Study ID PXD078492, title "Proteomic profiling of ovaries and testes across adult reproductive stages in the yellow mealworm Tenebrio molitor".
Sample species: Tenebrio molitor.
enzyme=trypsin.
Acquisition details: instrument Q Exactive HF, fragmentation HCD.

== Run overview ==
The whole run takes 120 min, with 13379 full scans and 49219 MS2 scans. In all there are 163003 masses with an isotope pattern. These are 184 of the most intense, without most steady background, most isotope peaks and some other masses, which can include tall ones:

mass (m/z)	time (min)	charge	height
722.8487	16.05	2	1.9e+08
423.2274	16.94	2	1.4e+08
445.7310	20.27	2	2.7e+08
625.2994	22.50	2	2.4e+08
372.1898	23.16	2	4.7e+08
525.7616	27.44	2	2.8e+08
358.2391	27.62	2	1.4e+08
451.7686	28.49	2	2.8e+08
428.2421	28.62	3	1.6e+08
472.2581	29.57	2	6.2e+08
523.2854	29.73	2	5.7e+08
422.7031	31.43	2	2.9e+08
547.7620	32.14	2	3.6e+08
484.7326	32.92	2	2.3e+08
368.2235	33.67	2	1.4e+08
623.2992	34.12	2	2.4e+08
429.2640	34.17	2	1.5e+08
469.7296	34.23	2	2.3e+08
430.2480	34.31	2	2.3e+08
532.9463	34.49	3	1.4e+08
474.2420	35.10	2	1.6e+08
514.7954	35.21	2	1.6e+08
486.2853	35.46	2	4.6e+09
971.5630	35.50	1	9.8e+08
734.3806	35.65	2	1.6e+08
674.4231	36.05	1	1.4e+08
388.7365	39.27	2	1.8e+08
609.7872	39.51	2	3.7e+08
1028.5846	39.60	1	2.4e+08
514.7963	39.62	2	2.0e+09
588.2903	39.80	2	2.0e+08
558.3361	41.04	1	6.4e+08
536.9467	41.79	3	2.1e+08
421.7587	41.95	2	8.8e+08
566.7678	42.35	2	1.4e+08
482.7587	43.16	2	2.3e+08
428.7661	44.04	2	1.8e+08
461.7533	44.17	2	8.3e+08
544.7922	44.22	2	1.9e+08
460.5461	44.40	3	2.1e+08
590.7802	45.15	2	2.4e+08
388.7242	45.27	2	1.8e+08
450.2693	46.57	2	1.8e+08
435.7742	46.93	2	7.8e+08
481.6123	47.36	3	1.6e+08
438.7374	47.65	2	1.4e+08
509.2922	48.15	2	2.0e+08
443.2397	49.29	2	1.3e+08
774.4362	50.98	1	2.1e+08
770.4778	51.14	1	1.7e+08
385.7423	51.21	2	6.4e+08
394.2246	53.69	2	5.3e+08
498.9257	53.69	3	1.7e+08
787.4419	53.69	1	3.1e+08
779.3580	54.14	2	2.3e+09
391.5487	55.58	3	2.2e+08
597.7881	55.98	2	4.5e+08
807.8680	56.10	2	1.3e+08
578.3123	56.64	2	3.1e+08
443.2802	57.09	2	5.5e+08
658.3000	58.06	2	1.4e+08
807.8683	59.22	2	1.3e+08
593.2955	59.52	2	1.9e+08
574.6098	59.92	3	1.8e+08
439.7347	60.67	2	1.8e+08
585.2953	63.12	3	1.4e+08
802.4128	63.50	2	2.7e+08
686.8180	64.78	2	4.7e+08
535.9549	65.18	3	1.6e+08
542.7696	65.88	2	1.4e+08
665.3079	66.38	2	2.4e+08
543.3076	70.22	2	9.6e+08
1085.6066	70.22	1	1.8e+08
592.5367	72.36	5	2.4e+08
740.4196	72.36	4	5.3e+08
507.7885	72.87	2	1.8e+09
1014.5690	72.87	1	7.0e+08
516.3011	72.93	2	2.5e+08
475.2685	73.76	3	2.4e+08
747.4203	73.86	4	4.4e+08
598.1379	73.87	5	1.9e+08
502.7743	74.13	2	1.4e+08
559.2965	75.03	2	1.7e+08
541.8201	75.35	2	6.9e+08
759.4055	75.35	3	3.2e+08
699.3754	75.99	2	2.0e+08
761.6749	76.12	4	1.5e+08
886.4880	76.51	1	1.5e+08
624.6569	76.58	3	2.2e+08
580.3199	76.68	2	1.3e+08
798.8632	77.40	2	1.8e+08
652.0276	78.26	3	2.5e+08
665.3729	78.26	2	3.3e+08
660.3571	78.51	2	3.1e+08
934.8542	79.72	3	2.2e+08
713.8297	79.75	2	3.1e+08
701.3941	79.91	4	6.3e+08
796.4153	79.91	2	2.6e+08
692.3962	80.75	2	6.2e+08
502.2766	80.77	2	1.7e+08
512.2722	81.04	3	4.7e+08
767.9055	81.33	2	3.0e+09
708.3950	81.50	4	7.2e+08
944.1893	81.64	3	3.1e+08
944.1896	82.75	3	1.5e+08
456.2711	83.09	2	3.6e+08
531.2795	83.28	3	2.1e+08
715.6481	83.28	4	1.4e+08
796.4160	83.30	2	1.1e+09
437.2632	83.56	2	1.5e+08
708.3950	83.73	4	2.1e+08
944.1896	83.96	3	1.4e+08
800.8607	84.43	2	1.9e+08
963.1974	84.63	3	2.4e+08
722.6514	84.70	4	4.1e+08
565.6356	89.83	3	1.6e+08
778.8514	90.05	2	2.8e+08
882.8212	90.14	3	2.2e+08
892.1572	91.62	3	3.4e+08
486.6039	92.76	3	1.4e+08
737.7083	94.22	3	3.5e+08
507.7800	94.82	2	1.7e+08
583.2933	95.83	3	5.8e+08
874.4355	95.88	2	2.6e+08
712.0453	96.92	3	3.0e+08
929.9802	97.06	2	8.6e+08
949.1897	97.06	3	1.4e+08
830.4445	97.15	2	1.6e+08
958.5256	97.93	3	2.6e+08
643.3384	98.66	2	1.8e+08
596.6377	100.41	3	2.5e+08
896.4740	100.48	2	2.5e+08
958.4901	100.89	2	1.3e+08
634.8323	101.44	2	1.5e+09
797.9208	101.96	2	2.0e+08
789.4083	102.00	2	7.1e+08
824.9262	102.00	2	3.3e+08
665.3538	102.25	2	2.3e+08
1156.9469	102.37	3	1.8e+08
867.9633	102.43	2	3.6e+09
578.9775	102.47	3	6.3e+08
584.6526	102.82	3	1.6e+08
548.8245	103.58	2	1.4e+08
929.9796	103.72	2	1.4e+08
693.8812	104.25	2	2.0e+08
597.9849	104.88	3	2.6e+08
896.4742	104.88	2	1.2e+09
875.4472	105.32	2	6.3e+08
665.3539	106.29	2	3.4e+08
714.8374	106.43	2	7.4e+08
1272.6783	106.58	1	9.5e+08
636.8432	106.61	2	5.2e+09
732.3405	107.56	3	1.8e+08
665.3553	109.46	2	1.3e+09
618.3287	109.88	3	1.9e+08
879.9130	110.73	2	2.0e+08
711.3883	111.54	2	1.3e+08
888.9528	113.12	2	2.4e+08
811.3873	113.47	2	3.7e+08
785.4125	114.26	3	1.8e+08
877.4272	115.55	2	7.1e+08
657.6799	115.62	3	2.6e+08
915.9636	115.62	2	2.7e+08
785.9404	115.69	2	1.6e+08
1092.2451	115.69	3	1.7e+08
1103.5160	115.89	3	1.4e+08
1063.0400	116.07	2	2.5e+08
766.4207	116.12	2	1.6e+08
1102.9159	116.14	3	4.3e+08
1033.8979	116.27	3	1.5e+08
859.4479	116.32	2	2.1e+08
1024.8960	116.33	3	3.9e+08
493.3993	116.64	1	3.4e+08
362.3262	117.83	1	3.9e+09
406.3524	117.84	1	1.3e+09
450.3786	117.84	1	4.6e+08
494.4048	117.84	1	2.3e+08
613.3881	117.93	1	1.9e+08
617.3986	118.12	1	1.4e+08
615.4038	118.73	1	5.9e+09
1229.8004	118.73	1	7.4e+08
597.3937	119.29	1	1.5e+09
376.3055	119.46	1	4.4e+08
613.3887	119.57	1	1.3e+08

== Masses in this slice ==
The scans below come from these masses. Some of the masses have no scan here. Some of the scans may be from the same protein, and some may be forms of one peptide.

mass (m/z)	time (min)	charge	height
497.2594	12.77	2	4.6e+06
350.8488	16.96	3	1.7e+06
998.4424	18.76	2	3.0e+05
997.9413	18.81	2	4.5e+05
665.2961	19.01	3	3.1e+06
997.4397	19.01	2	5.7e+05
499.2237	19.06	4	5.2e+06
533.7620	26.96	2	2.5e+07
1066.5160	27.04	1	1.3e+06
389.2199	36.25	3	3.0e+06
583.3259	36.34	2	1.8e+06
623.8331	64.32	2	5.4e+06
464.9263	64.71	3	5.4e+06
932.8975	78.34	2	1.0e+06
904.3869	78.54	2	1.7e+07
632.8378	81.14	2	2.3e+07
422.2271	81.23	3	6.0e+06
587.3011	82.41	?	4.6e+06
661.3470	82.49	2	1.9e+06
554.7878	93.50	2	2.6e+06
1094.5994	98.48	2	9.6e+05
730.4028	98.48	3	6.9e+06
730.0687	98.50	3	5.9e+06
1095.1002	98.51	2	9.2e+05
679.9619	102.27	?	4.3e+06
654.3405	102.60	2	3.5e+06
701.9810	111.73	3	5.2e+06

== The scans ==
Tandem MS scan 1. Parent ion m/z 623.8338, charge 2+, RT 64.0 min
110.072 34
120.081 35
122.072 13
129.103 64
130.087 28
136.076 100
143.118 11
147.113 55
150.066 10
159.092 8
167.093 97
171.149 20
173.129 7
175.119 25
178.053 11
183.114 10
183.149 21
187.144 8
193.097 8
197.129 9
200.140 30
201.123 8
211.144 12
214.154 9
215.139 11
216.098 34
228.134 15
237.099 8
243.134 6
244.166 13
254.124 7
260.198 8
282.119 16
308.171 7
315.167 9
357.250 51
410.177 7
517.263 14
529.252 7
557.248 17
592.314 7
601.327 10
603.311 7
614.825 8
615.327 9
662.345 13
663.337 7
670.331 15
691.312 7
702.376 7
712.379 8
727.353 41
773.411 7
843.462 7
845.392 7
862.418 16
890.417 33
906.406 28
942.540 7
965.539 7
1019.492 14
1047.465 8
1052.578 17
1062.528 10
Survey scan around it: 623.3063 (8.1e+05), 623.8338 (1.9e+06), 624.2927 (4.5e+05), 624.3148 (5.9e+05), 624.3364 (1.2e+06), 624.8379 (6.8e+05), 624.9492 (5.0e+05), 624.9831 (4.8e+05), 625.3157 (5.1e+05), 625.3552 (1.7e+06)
Best match: H[+57.0215]SQFIGYPIK, 65%; [+57.0215]-HSQFIGYPIK, 25%
Too few site-determining ions to place the modification firmly.
From: Heat shock protein 83 (GEV33_006628, A0A8J6HLF6)
Assigned peaks, taking the likeliest candidate: y1 147.113; y2 260.198; y3 357.250; y8 965.539; y9 1052.578; b2 282.119; b3 410.177; b4 557.248; b5 670.331; b6 727.353; b7 890.417; y1-H2O 129.103; y1-NH3 130.087; a1 167.093; a2 254.124; a4 529.252; a7 862.418; parent-H2O++ 614.825; int(PI-CO) 183.149; int(PI) 211.144; int(SQ) 216.098; immonium H 110.072; immonium F 120.081; immonium Y 136.076; parent-H2O++ iso1 615.327

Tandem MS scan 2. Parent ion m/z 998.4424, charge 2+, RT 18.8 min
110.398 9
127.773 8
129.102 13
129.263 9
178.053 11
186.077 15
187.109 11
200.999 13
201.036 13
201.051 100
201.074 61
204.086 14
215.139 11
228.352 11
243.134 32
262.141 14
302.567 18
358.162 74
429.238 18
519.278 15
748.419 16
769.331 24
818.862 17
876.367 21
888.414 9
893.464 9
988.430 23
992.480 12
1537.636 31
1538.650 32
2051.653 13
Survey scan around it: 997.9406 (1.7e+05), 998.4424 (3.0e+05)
Best match: IEDVGEDEDEDTKKEDK at M+2, 90%
From: Heat shock protein 83 (GEV33_006628, A0A8J6HLF6)
Assigned peaks: y2 262.141; y4 519.278; y6 748.419; y8 992.480; y13 1537.636; y13++ 769.331; y14++ 818.862; y15++ 876.367; b2 243.134; b3 358.162; y1-H2O 129.102; a2 215.139; parent-H2O++ 988.430; y13 iso1 1538.650

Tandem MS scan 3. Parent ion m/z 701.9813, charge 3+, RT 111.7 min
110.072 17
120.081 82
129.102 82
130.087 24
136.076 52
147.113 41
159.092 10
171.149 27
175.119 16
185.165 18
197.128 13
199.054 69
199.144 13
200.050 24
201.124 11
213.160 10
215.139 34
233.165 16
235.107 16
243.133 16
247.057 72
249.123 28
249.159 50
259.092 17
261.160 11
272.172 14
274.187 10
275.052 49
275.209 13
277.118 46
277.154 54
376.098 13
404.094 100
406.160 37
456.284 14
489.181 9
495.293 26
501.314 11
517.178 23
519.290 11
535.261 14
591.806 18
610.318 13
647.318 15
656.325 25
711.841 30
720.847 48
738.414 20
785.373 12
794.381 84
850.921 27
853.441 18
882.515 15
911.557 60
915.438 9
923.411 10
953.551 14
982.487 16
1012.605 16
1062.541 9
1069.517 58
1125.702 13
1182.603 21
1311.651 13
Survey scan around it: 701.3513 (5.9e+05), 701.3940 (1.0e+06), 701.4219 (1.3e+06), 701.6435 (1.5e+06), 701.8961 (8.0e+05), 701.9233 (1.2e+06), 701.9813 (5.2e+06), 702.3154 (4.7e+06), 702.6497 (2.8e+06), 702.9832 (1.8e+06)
Best match: C[+39.9949]MELFEELSEDKDGYKK, 75%
From: Heat shock protein 83 (GEV33_006628, A0A8J6HLF6), if the peptide is right
Assigned peaks: y1 147.113; y2 275.209; y4 495.293; y5 610.318; y6 738.414; y7 853.441; y8 982.487; y9 1069.517; y9++ 535.261; y10 1182.603; y10++ 591.806; y11 1311.651; y11++ 656.325; y12++ 720.847; y13++ 794.381; y14++ 850.921; y15++ 915.438; b2 275.052; b3 404.094; b4 517.178; y1-H2O 129.102; y1-NH3 130.087; y11-H2O++ 647.318; y12-H2O++ 711.841; y13-H2O++ 785.373; a2 247.057; a3 376.098; a4 489.181; int(LS) 201.124; int(EL-CO) 215.139; int(LF-CO) 233.165; int(EL) 243.133; int(FE-CO) 249.123; int(EE) 259.092; int(LF) 261.160; int(FE) 277.118; int(FEE) 406.160; immonium F 120.081; immonium Y 136.076

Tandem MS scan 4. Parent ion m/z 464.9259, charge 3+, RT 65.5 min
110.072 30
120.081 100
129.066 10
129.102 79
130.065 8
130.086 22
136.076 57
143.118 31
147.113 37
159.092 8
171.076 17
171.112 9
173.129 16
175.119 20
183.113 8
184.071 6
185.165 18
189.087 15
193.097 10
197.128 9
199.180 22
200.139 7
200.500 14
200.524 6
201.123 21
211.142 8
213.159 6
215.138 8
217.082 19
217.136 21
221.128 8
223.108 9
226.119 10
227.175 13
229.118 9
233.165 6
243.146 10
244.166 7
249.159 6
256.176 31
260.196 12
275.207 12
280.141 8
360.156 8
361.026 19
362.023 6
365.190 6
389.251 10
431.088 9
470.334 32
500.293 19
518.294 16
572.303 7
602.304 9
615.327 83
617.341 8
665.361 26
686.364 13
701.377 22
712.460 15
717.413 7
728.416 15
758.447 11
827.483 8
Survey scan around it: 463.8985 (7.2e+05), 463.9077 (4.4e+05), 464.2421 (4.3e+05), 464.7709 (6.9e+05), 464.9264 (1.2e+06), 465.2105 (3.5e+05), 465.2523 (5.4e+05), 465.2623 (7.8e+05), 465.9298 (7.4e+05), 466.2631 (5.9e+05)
Best match: RVPFDLFENKK, 99%
From: Heat shock protein 83 (GEV33_006628, A0A8J6HLF6)
Assigned peaks: y1 147.113; y2 275.207; y3 389.251; y4 518.294; y5 665.361; b2 256.176; b4 500.293; b5 615.327; y1-H2O 129.102; y1-NH3 130.086; b2-NH3++ 120.081; int(PFD) 360.156

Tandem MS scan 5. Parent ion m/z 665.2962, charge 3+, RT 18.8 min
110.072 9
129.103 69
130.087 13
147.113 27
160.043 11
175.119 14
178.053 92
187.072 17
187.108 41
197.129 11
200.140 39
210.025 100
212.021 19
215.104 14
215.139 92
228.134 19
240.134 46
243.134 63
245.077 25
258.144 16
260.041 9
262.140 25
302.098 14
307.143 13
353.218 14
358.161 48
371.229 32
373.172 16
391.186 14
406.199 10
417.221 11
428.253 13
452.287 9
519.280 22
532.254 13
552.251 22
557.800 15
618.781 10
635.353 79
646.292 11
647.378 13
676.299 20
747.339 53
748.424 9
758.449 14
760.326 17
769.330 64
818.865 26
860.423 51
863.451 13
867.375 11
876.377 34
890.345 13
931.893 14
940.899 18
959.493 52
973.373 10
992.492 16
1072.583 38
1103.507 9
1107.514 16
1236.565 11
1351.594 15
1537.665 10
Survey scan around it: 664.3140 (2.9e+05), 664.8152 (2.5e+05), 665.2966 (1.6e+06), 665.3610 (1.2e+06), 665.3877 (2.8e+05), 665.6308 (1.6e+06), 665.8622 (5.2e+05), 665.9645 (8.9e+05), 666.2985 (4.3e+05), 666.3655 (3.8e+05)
Best match: IEDVGEDEDEDTKKEDK, 99%
From: Heat shock protein 83 (GEV33_006628, A0A8J6HLF6)
Assigned peaks: y1 147.113; y2 262.140; y3 391.186; y4 519.280; y5 647.378; y6 748.424; y7 863.451; y8 992.492; y9 1107.514; y10 1236.565; y10++ 618.781; y11 1351.594; y11++ 676.299; y13 1537.665; y13++ 769.330; y14++ 818.865; y15++ 876.377; y16++ 940.899; b2 243.134; b3 358.161; y1-H2O 129.103; y1-NH3 130.087; y3-H2O 373.172; y13-H2O++ 760.326; y15-H2O++ 867.375; y16-H2O++ 931.893; a2 215.139; int(GED) 302.098

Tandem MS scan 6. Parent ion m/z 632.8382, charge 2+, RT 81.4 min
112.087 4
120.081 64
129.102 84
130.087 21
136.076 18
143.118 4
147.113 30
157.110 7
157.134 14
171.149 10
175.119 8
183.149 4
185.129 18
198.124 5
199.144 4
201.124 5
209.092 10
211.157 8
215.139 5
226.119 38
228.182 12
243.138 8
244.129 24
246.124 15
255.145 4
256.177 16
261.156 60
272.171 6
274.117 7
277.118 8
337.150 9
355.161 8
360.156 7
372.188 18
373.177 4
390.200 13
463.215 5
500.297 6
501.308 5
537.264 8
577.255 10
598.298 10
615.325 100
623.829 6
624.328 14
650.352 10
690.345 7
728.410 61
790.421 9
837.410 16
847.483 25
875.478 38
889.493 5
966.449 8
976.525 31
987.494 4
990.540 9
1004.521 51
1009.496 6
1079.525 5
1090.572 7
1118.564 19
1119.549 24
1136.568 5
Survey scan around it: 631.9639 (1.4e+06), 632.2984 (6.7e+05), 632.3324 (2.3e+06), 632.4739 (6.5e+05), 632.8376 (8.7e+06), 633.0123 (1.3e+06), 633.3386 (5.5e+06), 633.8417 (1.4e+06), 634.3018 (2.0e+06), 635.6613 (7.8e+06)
Relative to scan 4, the neutral mass is about 128.09 Da lighter. Recurring here: scan 4's b2, b4, b5 and y1. Moved by the same mass: scan 4's y3 to 261.156 (y2 here), y4 to 390.200 (y3 here), y5 to 537.264 (y4 here).
Best match: RVPFDLFENK, 99%
From: Heat shock protein 83 (GEV33_006628, A0A8J6HLF6)
Assigned peaks: y1 147.113; y2 261.156; y3 390.200; y4 537.264; y5 650.352; y8 1009.496; b2 256.177; b4 500.297; b5 615.325; b6 728.410; b7 875.478; b8 1004.521; b9 1118.564; y1-H2O 129.102; y1-NH3 130.087; y2-NH3 244.129; y3-H2O 372.188; b5-NH3 598.298; b8-NH3 987.494; a2 228.182; a7 847.483; a8 976.525; a9 1090.572; parent-H2O++ 623.829; parent-NH3++ 624.328; int(FE) 277.118; int(PFD) 360.156; immonium R-NH3 112.087; immonium F 120.081

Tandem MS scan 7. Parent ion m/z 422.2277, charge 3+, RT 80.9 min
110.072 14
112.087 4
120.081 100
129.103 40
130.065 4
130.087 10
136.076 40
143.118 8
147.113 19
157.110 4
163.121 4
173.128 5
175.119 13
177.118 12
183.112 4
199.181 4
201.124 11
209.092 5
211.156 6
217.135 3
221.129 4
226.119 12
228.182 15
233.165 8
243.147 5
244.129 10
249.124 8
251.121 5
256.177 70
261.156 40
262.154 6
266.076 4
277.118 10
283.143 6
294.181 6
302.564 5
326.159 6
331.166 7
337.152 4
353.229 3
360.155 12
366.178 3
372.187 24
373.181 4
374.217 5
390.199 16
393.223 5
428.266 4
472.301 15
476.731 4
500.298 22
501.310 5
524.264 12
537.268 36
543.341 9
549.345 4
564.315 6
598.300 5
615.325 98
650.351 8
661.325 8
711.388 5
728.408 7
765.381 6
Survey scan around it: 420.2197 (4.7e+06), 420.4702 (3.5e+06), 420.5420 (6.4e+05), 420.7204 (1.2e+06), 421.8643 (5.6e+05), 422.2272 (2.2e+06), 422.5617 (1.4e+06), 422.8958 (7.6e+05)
The same neutral mass as scan 6, at another charge. The peaks in common include that scan's b4, b5, b6, y1, y2, y3, y4 and y5.
Best match: RVPFDLFENK, 99%
From: Heat shock protein 83 (GEV33_006628, A0A8J6HLF6)
Assigned peaks: y1 147.113; y2 261.156; y3 390.199; y4 537.268; y5 650.351; y6 765.381; b2 256.177; b3 353.229; b3++ 177.118; b4 500.298; b5 615.325; b6 728.408; y1-H2O 129.103; y1-NH3 130.087; y2-H2O 243.147; y2-NH3 244.129; y3-H2O 372.187; b2-NH3++ 120.081; b5-NH3 598.300; b6-NH3 711.388; a2 228.182; a4 472.301; int(FE-CO) 249.124; int(FE) 277.118; int(PFD) 360.155; immonium R-NH3 112.087

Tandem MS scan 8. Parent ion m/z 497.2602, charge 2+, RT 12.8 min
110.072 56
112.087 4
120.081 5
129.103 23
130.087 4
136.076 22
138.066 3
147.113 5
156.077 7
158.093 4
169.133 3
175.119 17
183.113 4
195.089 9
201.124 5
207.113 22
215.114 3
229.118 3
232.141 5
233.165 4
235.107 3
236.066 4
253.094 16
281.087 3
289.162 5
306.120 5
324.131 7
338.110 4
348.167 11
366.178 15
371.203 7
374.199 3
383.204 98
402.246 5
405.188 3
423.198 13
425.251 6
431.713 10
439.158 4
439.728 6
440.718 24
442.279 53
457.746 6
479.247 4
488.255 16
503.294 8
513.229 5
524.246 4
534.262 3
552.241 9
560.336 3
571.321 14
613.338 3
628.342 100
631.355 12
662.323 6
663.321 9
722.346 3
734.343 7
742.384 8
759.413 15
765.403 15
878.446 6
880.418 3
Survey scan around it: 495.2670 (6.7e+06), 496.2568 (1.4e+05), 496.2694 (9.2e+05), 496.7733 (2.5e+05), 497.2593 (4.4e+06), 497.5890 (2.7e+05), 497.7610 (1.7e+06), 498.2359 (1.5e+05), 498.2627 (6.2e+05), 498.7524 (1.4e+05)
Best match: LDHGEPLGR, 99%
From: Heat shock protein 83 (GEV33_006628, A0A8J6HLF6)
Assigned peaks: y1 175.119; y2 232.141; y4 442.279; y5 571.321; y6 628.342; y7 765.403; y7++ 383.204; y8++ 440.718; b2 229.118; b3 366.178; b4 423.198; b5 552.241; y1-NH3 158.093; y2-NH3 215.114; y4-NH3 425.251; y7-H2O++ 374.199; y8-H2O++ 431.713; b3-H2O 348.167; b4-H2O 405.188; a2 201.124; a5 524.246; parent-H2O++ 488.255; int(HG) 195.089; int(DH) 253.094; int(HGE-H2O) 306.120; int(HGE) 324.131; int(DHGE) 439.158; immonium H 110.072; immonium R-NH3 112.087

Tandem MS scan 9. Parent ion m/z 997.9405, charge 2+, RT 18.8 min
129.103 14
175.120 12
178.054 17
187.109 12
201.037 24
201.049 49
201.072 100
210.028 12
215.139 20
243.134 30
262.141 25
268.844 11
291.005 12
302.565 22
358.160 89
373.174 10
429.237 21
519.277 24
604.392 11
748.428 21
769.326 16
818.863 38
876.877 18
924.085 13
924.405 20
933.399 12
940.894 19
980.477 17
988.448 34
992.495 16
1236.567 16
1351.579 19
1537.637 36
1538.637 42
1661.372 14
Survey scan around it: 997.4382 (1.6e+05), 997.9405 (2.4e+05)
Best match: IEDVGEDEDEDTKKEDK at M+1, 99%
From: Heat shock protein 83 (GEV33_006628, A0A8J6HLF6)
Assigned peaks: y2 262.141; y4 519.277; y6 748.428; y8 992.495; y10 1236.567; y11 1351.579; y13 1537.637; y13++ 769.326; y14++ 818.863; y16++ 940.894; b2 243.134; b3 358.160; b16++ 924.405; y1-H2O 129.103; y3-H2O 373.174; a2 215.139; parent-H2O++ 988.448; y13 iso1 1538.637

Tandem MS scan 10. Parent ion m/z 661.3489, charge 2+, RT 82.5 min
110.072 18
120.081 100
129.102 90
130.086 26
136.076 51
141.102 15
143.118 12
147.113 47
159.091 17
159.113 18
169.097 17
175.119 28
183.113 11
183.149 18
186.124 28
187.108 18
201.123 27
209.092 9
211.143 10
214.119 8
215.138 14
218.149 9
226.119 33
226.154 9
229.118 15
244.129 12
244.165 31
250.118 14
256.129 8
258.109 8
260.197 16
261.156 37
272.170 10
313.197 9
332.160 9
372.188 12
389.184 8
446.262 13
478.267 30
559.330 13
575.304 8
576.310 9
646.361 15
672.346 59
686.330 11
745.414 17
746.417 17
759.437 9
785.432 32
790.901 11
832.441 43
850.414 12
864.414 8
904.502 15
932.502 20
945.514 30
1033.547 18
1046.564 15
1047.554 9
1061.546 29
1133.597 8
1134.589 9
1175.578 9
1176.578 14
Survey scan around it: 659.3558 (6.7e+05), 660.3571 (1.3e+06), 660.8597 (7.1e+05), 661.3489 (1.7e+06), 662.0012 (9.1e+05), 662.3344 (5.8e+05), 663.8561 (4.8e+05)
Compared with scan 6, the neutral mass is about 57.02 Da heavier. Recurring here: that scan's y1 and y2. Moved by the same mass: that scan's b2 to 313.197, b5 to 672.346, b6 to 785.432, b7 to 932.502, b8 to 1061.546.
Best match: [+57.0215]-RVPFDLFENK, 60%
From: Heat shock protein 83 (GEV33_006628, A0A8J6HLF6), if the peptide is right
Assigned peaks: y1 147.113; y2 261.156; b2 313.197; b5 672.346; b6 785.432; b7 932.502; b8 1061.546; b9 1175.578; y1-H2O 129.102; y1-NH3 130.086; y2-NH3 244.129; y3-H2O 372.188; a7 904.502; a8 1033.547; immonium F 120.081

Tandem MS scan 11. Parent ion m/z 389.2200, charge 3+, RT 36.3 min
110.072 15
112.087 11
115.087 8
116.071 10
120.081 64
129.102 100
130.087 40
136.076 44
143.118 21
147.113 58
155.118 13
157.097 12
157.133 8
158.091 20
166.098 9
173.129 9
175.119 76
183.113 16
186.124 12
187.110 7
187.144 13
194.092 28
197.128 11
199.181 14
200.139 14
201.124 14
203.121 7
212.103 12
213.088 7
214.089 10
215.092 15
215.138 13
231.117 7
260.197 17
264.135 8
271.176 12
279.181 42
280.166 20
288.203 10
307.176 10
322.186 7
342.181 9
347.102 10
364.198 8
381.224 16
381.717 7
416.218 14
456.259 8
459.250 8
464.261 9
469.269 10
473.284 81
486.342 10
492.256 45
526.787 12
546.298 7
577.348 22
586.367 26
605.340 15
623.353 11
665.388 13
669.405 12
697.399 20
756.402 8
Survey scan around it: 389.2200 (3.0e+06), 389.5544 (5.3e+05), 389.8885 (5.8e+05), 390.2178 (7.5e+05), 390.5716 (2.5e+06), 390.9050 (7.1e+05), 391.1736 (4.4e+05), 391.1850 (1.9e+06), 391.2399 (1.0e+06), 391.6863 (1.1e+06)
Best match: LDSGKELYIK, 99%
From: Heat shock protein 83 (GEV33_006628, A0A8J6HLF6)
Assigned peaks: y1 147.113; y2 260.197; y5 665.388; y8++ 469.269; y9++ 526.787; y1-H2O 129.102; y1-NH3 130.087; a2 201.124; immonium Y 136.076

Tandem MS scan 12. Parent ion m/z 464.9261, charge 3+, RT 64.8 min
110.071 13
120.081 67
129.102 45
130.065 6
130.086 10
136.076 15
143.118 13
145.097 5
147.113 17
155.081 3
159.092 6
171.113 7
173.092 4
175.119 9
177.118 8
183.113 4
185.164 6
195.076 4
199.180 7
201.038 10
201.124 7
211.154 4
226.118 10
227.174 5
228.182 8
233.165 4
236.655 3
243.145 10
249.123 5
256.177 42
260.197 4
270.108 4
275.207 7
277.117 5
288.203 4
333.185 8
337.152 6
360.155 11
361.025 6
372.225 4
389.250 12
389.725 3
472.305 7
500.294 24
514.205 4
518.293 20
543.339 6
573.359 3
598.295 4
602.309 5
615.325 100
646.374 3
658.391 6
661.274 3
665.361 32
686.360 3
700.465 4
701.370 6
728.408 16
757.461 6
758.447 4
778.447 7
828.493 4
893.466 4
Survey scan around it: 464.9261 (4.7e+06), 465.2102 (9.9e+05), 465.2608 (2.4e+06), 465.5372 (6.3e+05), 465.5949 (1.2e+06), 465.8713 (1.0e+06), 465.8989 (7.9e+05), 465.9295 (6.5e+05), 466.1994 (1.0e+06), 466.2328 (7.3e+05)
The same precursor as scan 4. Recurring here: scan 4's b2, b4, b5, y1, y2, y3, y4 and y5.
Best match: RVPFDLFENKK, 99%
From: Heat shock protein 83 (GEV33_006628, A0A8J6HLF6)
Assigned peaks: y1 147.113; y2 275.207; y3 389.250; y4 518.293; y5 665.361; y5++ 333.185; y6 778.447; y6++ 389.725; y7 893.466; b2 256.177; b3++ 177.118; b4 500.294; b5 615.325; b6 728.408; y1-H2O 129.102; y1-NH3 130.086; y3-NH3 372.225; b2-NH3++ 120.081; b5-NH3 598.295; a2 228.182; a4 472.305; int(NK) 243.145; int(FE-CO) 249.123; int(FE) 277.117; int(PFD) 360.155

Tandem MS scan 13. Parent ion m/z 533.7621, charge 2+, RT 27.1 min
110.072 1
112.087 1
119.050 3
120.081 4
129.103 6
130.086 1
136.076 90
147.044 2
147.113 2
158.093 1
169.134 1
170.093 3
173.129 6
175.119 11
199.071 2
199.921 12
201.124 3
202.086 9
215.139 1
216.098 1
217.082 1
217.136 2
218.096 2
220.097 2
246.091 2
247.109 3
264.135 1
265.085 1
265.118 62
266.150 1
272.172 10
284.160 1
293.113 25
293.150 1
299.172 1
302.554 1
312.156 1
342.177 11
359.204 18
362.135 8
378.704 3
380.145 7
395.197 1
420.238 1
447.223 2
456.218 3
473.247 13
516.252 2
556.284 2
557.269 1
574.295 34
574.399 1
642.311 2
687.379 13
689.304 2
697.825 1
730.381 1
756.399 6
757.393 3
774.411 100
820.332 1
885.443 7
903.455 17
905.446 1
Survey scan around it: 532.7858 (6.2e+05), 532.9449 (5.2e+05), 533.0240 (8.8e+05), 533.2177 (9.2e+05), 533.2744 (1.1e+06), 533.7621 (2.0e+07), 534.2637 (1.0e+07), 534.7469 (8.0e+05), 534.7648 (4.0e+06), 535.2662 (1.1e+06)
Best match: YESLTNPSR, 99%
From: Heat shock protein 83 (GEV33_006628, A0A8J6HLF6)
Assigned peaks: y1 175.119; y3 359.204; y4 473.247; y5 574.295; y6 687.379; y7 774.411; y8 903.455; b2 293.113; b3 380.145; y1-NH3 158.093; y3-NH3 342.177; y4-NH3 456.218; y5-H2O 556.284; y5-NH3 557.269; y7-H2O 756.399; y7-H2O++ 378.704; y8-H2O 885.443; b3-H2O 362.135; a2 265.118; int(SL-CO) 173.129; int(ES-H2O) 199.071; int(SL) 201.124; int(LT) 215.139; int(TN) 216.098; int(ES) 217.082; immonium R-NH3 112.087; immonium Y 136.076

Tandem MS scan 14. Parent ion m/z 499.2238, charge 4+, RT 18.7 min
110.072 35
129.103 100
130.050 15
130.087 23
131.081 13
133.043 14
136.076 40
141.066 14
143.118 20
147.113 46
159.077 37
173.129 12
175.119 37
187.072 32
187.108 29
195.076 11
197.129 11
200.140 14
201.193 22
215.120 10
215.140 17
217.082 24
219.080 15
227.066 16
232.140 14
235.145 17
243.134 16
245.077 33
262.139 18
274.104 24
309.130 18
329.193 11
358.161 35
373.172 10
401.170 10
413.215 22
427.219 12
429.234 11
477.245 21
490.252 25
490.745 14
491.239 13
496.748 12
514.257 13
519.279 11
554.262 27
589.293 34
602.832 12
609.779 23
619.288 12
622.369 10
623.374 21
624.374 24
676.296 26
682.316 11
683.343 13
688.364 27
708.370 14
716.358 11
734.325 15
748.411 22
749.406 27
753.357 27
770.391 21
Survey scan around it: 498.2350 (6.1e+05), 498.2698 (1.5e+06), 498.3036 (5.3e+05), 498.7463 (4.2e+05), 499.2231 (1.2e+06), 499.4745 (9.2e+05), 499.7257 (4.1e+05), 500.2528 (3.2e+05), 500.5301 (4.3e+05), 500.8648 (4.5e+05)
The same neutral mass as scan 5, in a different charge state and at about the same time. The peaks in common include that scan's b2, b3, y1, y2, y4 and y11++.
Best match: IEDVGEDEDEDTKKEDK, 99%
From: Heat shock protein 83 (GEV33_006628, A0A8J6HLF6)
Assigned peaks: y1 147.113; y2 262.139; y4 519.279; y8++ 496.748; y9++ 554.262; y11++ 676.296; b2 243.134; b3 358.161; y1-H2O 129.103; y1-NH3 130.087; y3-H2O 373.172; y10-H2O++ 609.779; a2 215.140; int(EDVG) 401.170

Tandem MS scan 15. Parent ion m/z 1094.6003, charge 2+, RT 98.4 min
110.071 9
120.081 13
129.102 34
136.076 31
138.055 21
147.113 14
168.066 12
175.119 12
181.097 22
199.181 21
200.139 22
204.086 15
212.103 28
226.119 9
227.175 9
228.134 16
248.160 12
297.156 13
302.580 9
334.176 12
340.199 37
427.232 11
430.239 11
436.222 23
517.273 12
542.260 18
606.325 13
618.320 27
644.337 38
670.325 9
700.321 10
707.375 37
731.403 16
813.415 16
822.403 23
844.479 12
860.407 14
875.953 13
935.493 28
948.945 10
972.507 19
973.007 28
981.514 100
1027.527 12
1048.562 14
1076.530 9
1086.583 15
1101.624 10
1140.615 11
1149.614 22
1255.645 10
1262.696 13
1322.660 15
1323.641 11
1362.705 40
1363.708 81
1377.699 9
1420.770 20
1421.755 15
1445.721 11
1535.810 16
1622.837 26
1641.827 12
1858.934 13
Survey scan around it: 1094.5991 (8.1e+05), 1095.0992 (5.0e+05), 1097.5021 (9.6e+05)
Best match: IIPNKSDGTLTIIDTGIGMTK, 99%
From: Heat shock protein 83 (GEV33_006628, A0A8J6HLF6)
Assigned peaks: y1 147.113; y2 248.160; y4 436.222; y6 606.325; y7 707.375; y8 822.403; y9 935.493; y10 1048.562; y11 1149.614; y12 1262.696; y14 1420.770; y15 1535.810; y16 1622.837; y17++ 875.953; y19++ 981.514; b2 227.175; b11 1140.615; y1-H2O 129.102; y19-H2O++ 972.507; y19-NH3++ 973.007; a2 199.181; int(GIG) 228.134; int(PNK) 340.199; int(PNKS) 427.232; int(PNKSD) 542.260

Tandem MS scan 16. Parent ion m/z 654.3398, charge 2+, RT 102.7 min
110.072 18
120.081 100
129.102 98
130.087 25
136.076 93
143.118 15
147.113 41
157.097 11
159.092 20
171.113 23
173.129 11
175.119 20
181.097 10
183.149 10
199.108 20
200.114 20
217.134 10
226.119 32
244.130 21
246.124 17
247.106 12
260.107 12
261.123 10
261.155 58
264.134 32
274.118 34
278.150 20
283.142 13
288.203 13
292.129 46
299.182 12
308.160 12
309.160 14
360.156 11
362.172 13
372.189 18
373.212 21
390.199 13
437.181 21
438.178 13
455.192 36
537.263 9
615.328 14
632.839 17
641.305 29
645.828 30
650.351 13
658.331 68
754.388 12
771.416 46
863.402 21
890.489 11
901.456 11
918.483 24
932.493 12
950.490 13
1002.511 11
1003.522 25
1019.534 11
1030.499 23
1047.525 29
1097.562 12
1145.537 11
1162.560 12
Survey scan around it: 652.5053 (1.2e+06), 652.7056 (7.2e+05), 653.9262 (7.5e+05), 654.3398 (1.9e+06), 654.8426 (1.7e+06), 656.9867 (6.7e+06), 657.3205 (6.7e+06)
Against scan 6, the neutral mass is about 43.00 Da heavier. The peaks in common include scan 6's y1, y2, y3, y4 and y5. Moved by the same mass: that scan's b2 to 299.182, b5 to 658.331, b6 to 771.416, b7 to 918.483, b8 to 1047.525.
Best match: [+43.0058]-RVPFDLFENK, 85%
From: Heat shock protein 83 (GEV33_006628, A0A8J6HLF6)
Assigned peaks: y1 147.113; y2 261.155; y3 390.199; y4 537.263; y5 650.351; b1 200.114; b2 299.182; b5 658.331; b6 771.416; b7 918.483; b8 1047.525; y1-H2O 129.102; y1-NH3 130.087; y2-NH3 244.130; y3-H2O 372.189; b5-NH3 641.305; b6-NH3 754.388; b7-NH3 901.456; b8-NH3 1030.499; a7 890.489; a8 1019.534; parent-NH3++ 645.828; int(PFD) 360.156; immonium F 120.081

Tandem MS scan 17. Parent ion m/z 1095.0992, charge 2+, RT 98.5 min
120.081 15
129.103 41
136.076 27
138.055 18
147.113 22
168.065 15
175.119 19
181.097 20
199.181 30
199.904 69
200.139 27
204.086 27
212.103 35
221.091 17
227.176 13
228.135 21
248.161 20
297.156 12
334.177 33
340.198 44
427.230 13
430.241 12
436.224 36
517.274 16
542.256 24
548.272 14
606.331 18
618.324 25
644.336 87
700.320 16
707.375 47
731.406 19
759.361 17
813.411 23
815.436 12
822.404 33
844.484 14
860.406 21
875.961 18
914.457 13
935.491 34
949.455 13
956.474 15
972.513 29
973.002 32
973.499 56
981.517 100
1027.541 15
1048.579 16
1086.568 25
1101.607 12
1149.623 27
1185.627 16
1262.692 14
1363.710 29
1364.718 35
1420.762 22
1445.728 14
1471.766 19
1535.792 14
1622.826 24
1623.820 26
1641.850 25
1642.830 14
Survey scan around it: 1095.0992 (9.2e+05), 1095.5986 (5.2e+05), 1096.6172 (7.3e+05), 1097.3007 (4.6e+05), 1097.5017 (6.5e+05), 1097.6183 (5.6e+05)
Best match: IIPNKSDGTLTIIDTGIGMTK at M+1, 99%
From: Heat shock protein 83 (GEV33_006628, A0A8J6HLF6)
Assigned peaks: y1 147.113; y2 248.161; y4 436.224; y6 606.331; y7 707.375; y8 822.404; y9 935.491; y10 1048.579; y11 1149.623; y12 1262.692; y14 1420.762; y15 1535.792; y16 1622.826; y17++ 875.961; y19++ 981.517; b2 227.176; y1-H2O 129.103; y19-H2O++ 972.513; y19-NH3++ 973.002; a2 199.181; int(GIG) 228.135; int(PNK) 340.198; int(PNKS) 427.230; int(PNKSD) 542.256; y19-NH3++ iso1 973.499; y16 iso1 1623.820

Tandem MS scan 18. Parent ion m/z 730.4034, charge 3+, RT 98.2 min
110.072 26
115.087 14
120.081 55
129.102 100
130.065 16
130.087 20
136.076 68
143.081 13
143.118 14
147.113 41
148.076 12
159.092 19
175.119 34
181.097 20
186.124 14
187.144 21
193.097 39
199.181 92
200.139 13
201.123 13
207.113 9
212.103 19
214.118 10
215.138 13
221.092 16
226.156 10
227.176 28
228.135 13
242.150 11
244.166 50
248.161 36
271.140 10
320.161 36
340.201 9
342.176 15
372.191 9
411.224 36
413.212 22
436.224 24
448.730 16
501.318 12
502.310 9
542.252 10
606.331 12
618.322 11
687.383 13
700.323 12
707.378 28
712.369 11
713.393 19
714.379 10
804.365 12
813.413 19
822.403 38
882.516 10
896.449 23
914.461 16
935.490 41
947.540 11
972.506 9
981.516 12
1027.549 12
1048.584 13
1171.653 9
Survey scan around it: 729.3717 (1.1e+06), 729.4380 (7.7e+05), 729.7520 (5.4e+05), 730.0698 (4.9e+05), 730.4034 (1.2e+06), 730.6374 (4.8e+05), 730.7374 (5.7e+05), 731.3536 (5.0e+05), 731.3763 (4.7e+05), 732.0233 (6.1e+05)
Best match: IIPNKSDGTLTIIDTGIGMTK at M+1, 90%
From: Heat shock protein 83 (GEV33_006628, A0A8J6HLF6)
Assigned peaks: y1 147.113; y2 248.161; y4 436.224; y6 606.331; y7 707.378; y8 822.403; y9 935.490; y10 1048.584; y19++ 981.516; b2 227.176; y1-H2O 129.102; y1-NH3 130.087; y3-H2O++ 181.097; y19-H2O++ 972.506; a2 199.181; int(GIG) 228.135; int(PNK) 340.201

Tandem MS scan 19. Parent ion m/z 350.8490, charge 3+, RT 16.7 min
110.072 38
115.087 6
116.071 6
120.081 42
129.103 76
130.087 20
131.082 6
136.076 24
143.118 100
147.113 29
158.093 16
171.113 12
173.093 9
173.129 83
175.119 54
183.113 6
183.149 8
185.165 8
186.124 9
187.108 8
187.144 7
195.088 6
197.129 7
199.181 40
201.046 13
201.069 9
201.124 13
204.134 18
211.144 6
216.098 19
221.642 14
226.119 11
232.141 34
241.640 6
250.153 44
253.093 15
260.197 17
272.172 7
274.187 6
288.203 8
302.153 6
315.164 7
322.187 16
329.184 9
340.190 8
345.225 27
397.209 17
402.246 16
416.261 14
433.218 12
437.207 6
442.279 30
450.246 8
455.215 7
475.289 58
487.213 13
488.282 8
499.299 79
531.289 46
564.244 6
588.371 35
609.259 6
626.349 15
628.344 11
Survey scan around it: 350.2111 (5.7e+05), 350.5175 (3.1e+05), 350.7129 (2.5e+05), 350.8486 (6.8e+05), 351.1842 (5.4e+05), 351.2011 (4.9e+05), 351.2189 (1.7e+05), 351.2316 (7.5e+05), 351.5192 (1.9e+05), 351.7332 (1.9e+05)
Best match: [+57.0215]-LDHGEPLGR, 45%; LDH[+57.0215]GEPLGR, 20%; LDHGE[+57.0215]PLGR, 10%; LD[+57.0215]HGEPLGR, 5%
Too few site-determining ions to place the modification firmly.
From: Heat shock protein 83 (GEV33_006628, A0A8J6HLF6)
Assigned peaks, taking the likeliest candidate: y1 175.119; y2 232.141; y3 345.225; y4 442.279; y4++ 221.642; y6 628.344; b1 171.113; b5 609.259; y1-NH3 158.093; a1 143.118; int(GEPL) 397.209; immonium H 110.072

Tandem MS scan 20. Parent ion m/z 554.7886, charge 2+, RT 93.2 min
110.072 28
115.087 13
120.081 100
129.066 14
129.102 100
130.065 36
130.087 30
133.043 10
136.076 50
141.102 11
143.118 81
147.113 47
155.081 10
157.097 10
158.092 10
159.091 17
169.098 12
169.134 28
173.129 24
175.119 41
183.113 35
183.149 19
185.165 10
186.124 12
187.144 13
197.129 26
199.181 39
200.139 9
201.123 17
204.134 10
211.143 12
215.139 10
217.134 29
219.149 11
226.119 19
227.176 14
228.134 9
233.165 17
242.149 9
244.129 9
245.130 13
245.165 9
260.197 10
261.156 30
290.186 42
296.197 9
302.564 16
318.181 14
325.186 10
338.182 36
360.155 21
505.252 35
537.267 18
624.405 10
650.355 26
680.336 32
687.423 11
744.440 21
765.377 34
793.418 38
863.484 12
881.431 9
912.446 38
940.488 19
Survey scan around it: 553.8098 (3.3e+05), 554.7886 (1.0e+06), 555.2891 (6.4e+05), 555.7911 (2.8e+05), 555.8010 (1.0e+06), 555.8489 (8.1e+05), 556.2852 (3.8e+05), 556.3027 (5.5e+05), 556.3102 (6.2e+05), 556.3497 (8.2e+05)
Relative to scan 7, this peptide measures about 156.10 Da lighter. Recurring here: that scan's y1, y2, y4, y5 and y6. Moved by the same mass: scan 7's b3 to 197.129 (b2 here).
Best match: VPFDLFENK, 99%
From: Heat shock protein 83 (GEV33_006628, A0A8J6HLF6)
Assigned peaks: y1 147.113; y2 261.156; y4 537.267; y5 650.355; y6 765.377; y7 912.446; y8++ 505.252; b2 197.129; y1-H2O 129.102; y1-NH3 130.087; y2-NH3 244.129; a2 169.134; int(PFD) 360.155; immonium F 120.081

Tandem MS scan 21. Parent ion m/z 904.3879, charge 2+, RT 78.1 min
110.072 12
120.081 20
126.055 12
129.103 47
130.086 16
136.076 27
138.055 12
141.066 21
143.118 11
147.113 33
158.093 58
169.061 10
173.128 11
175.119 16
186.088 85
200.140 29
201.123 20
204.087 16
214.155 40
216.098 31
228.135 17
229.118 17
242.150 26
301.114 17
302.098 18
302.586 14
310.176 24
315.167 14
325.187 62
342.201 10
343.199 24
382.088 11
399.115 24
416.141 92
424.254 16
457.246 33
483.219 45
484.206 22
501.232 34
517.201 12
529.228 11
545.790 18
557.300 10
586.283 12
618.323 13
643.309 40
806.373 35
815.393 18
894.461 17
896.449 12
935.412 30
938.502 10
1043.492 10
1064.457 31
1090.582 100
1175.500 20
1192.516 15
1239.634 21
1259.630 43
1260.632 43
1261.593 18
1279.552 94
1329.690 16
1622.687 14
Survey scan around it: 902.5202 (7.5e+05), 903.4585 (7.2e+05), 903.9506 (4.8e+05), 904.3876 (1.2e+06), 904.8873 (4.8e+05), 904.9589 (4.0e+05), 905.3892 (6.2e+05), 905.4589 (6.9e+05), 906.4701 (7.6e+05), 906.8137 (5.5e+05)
Best match: NADDISQEEYGEFYK, 99%
From: Heat shock protein 83 (GEV33_006628, A0A8J6HLF6)
Assigned peaks: y1 147.113; y2 310.176; y3 457.246; y4 586.283; y5 643.309; y6 806.373; y7 935.412; y8 1064.457; y9 1192.516; y10 1279.552; y13 1622.687; b2 186.088; b3 301.114; b4 416.141; b5 529.228; y1-H2O 129.103; y1-NH3 130.086; y9-NH3 1175.500; b2-NH3 169.061; b4-NH3 399.115; a2 158.093; a5 501.232; int(IS-CO) 173.128; int(IS) 201.123; int(SQ) 216.098; int(DI) 229.118; int(ADD) 302.098; immonium F 120.081; immonium Y 136.076

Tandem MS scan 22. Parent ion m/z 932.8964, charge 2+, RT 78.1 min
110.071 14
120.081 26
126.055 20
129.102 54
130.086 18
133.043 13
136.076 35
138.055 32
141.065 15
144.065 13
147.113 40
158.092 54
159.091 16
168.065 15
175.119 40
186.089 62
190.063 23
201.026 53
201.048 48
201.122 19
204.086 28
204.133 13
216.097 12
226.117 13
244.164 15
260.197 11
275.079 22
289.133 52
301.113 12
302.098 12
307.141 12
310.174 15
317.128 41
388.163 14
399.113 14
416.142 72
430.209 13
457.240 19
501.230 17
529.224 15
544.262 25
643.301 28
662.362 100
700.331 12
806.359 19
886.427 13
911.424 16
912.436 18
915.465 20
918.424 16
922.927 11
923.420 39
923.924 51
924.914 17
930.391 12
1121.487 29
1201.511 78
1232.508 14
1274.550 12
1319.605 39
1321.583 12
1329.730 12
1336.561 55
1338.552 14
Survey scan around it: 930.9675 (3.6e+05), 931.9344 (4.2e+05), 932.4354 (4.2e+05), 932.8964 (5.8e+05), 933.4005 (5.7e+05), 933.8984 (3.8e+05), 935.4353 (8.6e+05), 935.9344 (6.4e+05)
Best match: NADDISQE[+57.0215]EYGEFYK, 30%; NADDISQEE[+57.0215]YGEFYK, 25%; NADDISQEEYGE[+57.0215]FYK, 15%
Too few site-determining ions to place the modification firmly.
From: Heat shock protein 83 (GEV33_006628, A0A8J6HLF6), if the peptide is right
Assigned peaks, taking the likeliest candidate: y1 147.113; y2 310.174; y3 457.240; y5 643.301; y6 806.359; y8 1121.487; y10 1336.561; b2 186.089; b3 301.113; b4 416.142; b5 529.224; b8 930.391; y1-H2O 129.102; y1-NH3 130.086; y9-NH3 1232.508; b4-NH3 399.113; a2 158.092; a5 501.230; int(ADD) 302.098; immonium F 120.081; immonium Y 136.076

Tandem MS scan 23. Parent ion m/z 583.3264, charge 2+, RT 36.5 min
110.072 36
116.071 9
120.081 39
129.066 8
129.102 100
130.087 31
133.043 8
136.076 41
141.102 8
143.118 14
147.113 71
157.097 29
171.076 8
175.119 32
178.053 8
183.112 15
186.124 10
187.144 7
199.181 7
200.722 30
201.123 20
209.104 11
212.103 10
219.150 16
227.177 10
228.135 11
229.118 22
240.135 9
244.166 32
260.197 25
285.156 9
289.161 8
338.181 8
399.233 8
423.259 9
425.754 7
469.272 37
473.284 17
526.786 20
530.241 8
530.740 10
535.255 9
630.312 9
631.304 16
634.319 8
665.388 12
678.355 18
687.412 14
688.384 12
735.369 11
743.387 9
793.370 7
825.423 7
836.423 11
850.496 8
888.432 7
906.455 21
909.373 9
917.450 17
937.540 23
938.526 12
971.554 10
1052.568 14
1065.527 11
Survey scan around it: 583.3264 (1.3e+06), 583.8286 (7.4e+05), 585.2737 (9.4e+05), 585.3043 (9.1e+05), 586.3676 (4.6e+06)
Same neutral mass as scan 11, in a different charge state and at about the same time. Recurring here: that scan's y1, y2, y5, y8++ and y9++.
Best match: LDSGKELYIK, 99%
From: Heat shock protein 83 (GEV33_006628, A0A8J6HLF6)
Assigned peaks: y1 147.113; y2 260.197; y3 423.259; y5 665.388; y7 850.496; y7++ 425.754; y8 937.540; y8++ 469.272; y9 1052.568; y9++ 526.786; b2 229.118; b6 630.312; b7 743.387; b8 906.455; y1-H2O 129.102; y1-NH3 130.087; a2 201.123; immonium Y 136.076

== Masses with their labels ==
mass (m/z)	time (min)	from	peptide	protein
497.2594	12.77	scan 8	LDHGEPLGR	Heat shock protein 83 (A0A8J6HLF6)
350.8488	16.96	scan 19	[+57.0215]-LDHGEPLGR (site uncertain)	Heat shock protein 83 (A0A8J6HLF6)
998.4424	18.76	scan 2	IEDVGEDEDEDTKKEDK at M+2	Heat shock protein 83 (A0A8J6HLF6)
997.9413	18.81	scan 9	IEDVGEDEDEDTKKEDK at M+1	Heat shock protein 83 (A0A8J6HLF6)
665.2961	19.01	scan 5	IEDVGEDEDEDTKKEDK	Heat shock protein 83 (A0A8J6HLF6)
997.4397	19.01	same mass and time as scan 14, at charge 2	IEDVGEDEDEDTKKEDK	Heat shock protein 83 (A0A8J6HLF6)
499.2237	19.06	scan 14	IEDVGEDEDEDTKKEDK	Heat shock protein 83 (A0A8J6HLF6)
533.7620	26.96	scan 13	YESLTNPSR	Heat shock protein 83 (A0A8J6HLF6)
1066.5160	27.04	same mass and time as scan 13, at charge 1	YESLTNPSR	Heat shock protein 83 (A0A8J6HLF6)
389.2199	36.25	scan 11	LDSGKELYIK	Heat shock protein 83 (A0A8J6HLF6)
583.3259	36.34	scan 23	LDSGKELYIK	Heat shock protein 83 (A0A8J6HLF6)
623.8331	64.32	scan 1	H[+57.0215]SQFIGYPIK (site uncertain)	Heat shock protein 83 (A0A8J6HLF6)
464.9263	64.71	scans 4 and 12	RVPFDLFENKK	Heat shock protein 83 (A0A8J6HLF6)
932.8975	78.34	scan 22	NADDISQE[+57.0215]EYGEFYK (only a guess)	Heat shock protein 83 (A0A8J6HLF6), if the peptide is right
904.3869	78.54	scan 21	NADDISQEEYGEFYK	Heat shock protein 83 (A0A8J6HLF6)
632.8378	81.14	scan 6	RVPFDLFENK	Heat shock protein 83 (A0A8J6HLF6)
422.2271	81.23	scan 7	RVPFDLFENK	Heat shock protein 83 (A0A8J6HLF6)
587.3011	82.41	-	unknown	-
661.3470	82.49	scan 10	[+57.0215]-RVPFDLFENK (uncertain)	Heat shock protein 83 (A0A8J6HLF6), if the peptide is right
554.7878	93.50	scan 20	VPFDLFENK	Heat shock protein 83 (A0A8J6HLF6)
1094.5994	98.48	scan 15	IIPNKSDGTLTIIDTGIGMTK	Heat shock protein 83 (A0A8J6HLF6)
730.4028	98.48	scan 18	IIPNKSDGTLTIIDTGIGMTK at M+1	Heat shock protein 83 (A0A8J6HLF6)
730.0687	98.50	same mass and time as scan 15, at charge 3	IIPNKSDGTLTIIDTGIGMTK	Heat shock protein 83 (A0A8J6HLF6)
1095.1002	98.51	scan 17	IIPNKSDGTLTIIDTGIGMTK at M+1	Heat shock protein 83 (A0A8J6HLF6)
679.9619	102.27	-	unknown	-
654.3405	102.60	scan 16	[+43.0058]-RVPFDLFENK	Heat shock protein 83 (A0A8J6HLF6)
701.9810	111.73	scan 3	C[+39.9949]MELFEELSEDKDGYKK (uncertain)	Heat shock protein 83 (A0A8J6HLF6), if the peptide is right

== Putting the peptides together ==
- Scans 1, 2, 4, 5, 6, 7, 8, 9, 11, 12, 13, 14, 15, 16, 17, 18, 19, 20, 21 and 23: 10 peptides of Heat shock protein 83 (GEV33_006628, A0A8J6HLF6). These scans cover residues 54-93, 167-175, 203-212, 247-263, 289-303 and 335-345 of its 1120 residues. Scans 3, 10 and 22 may belong here too.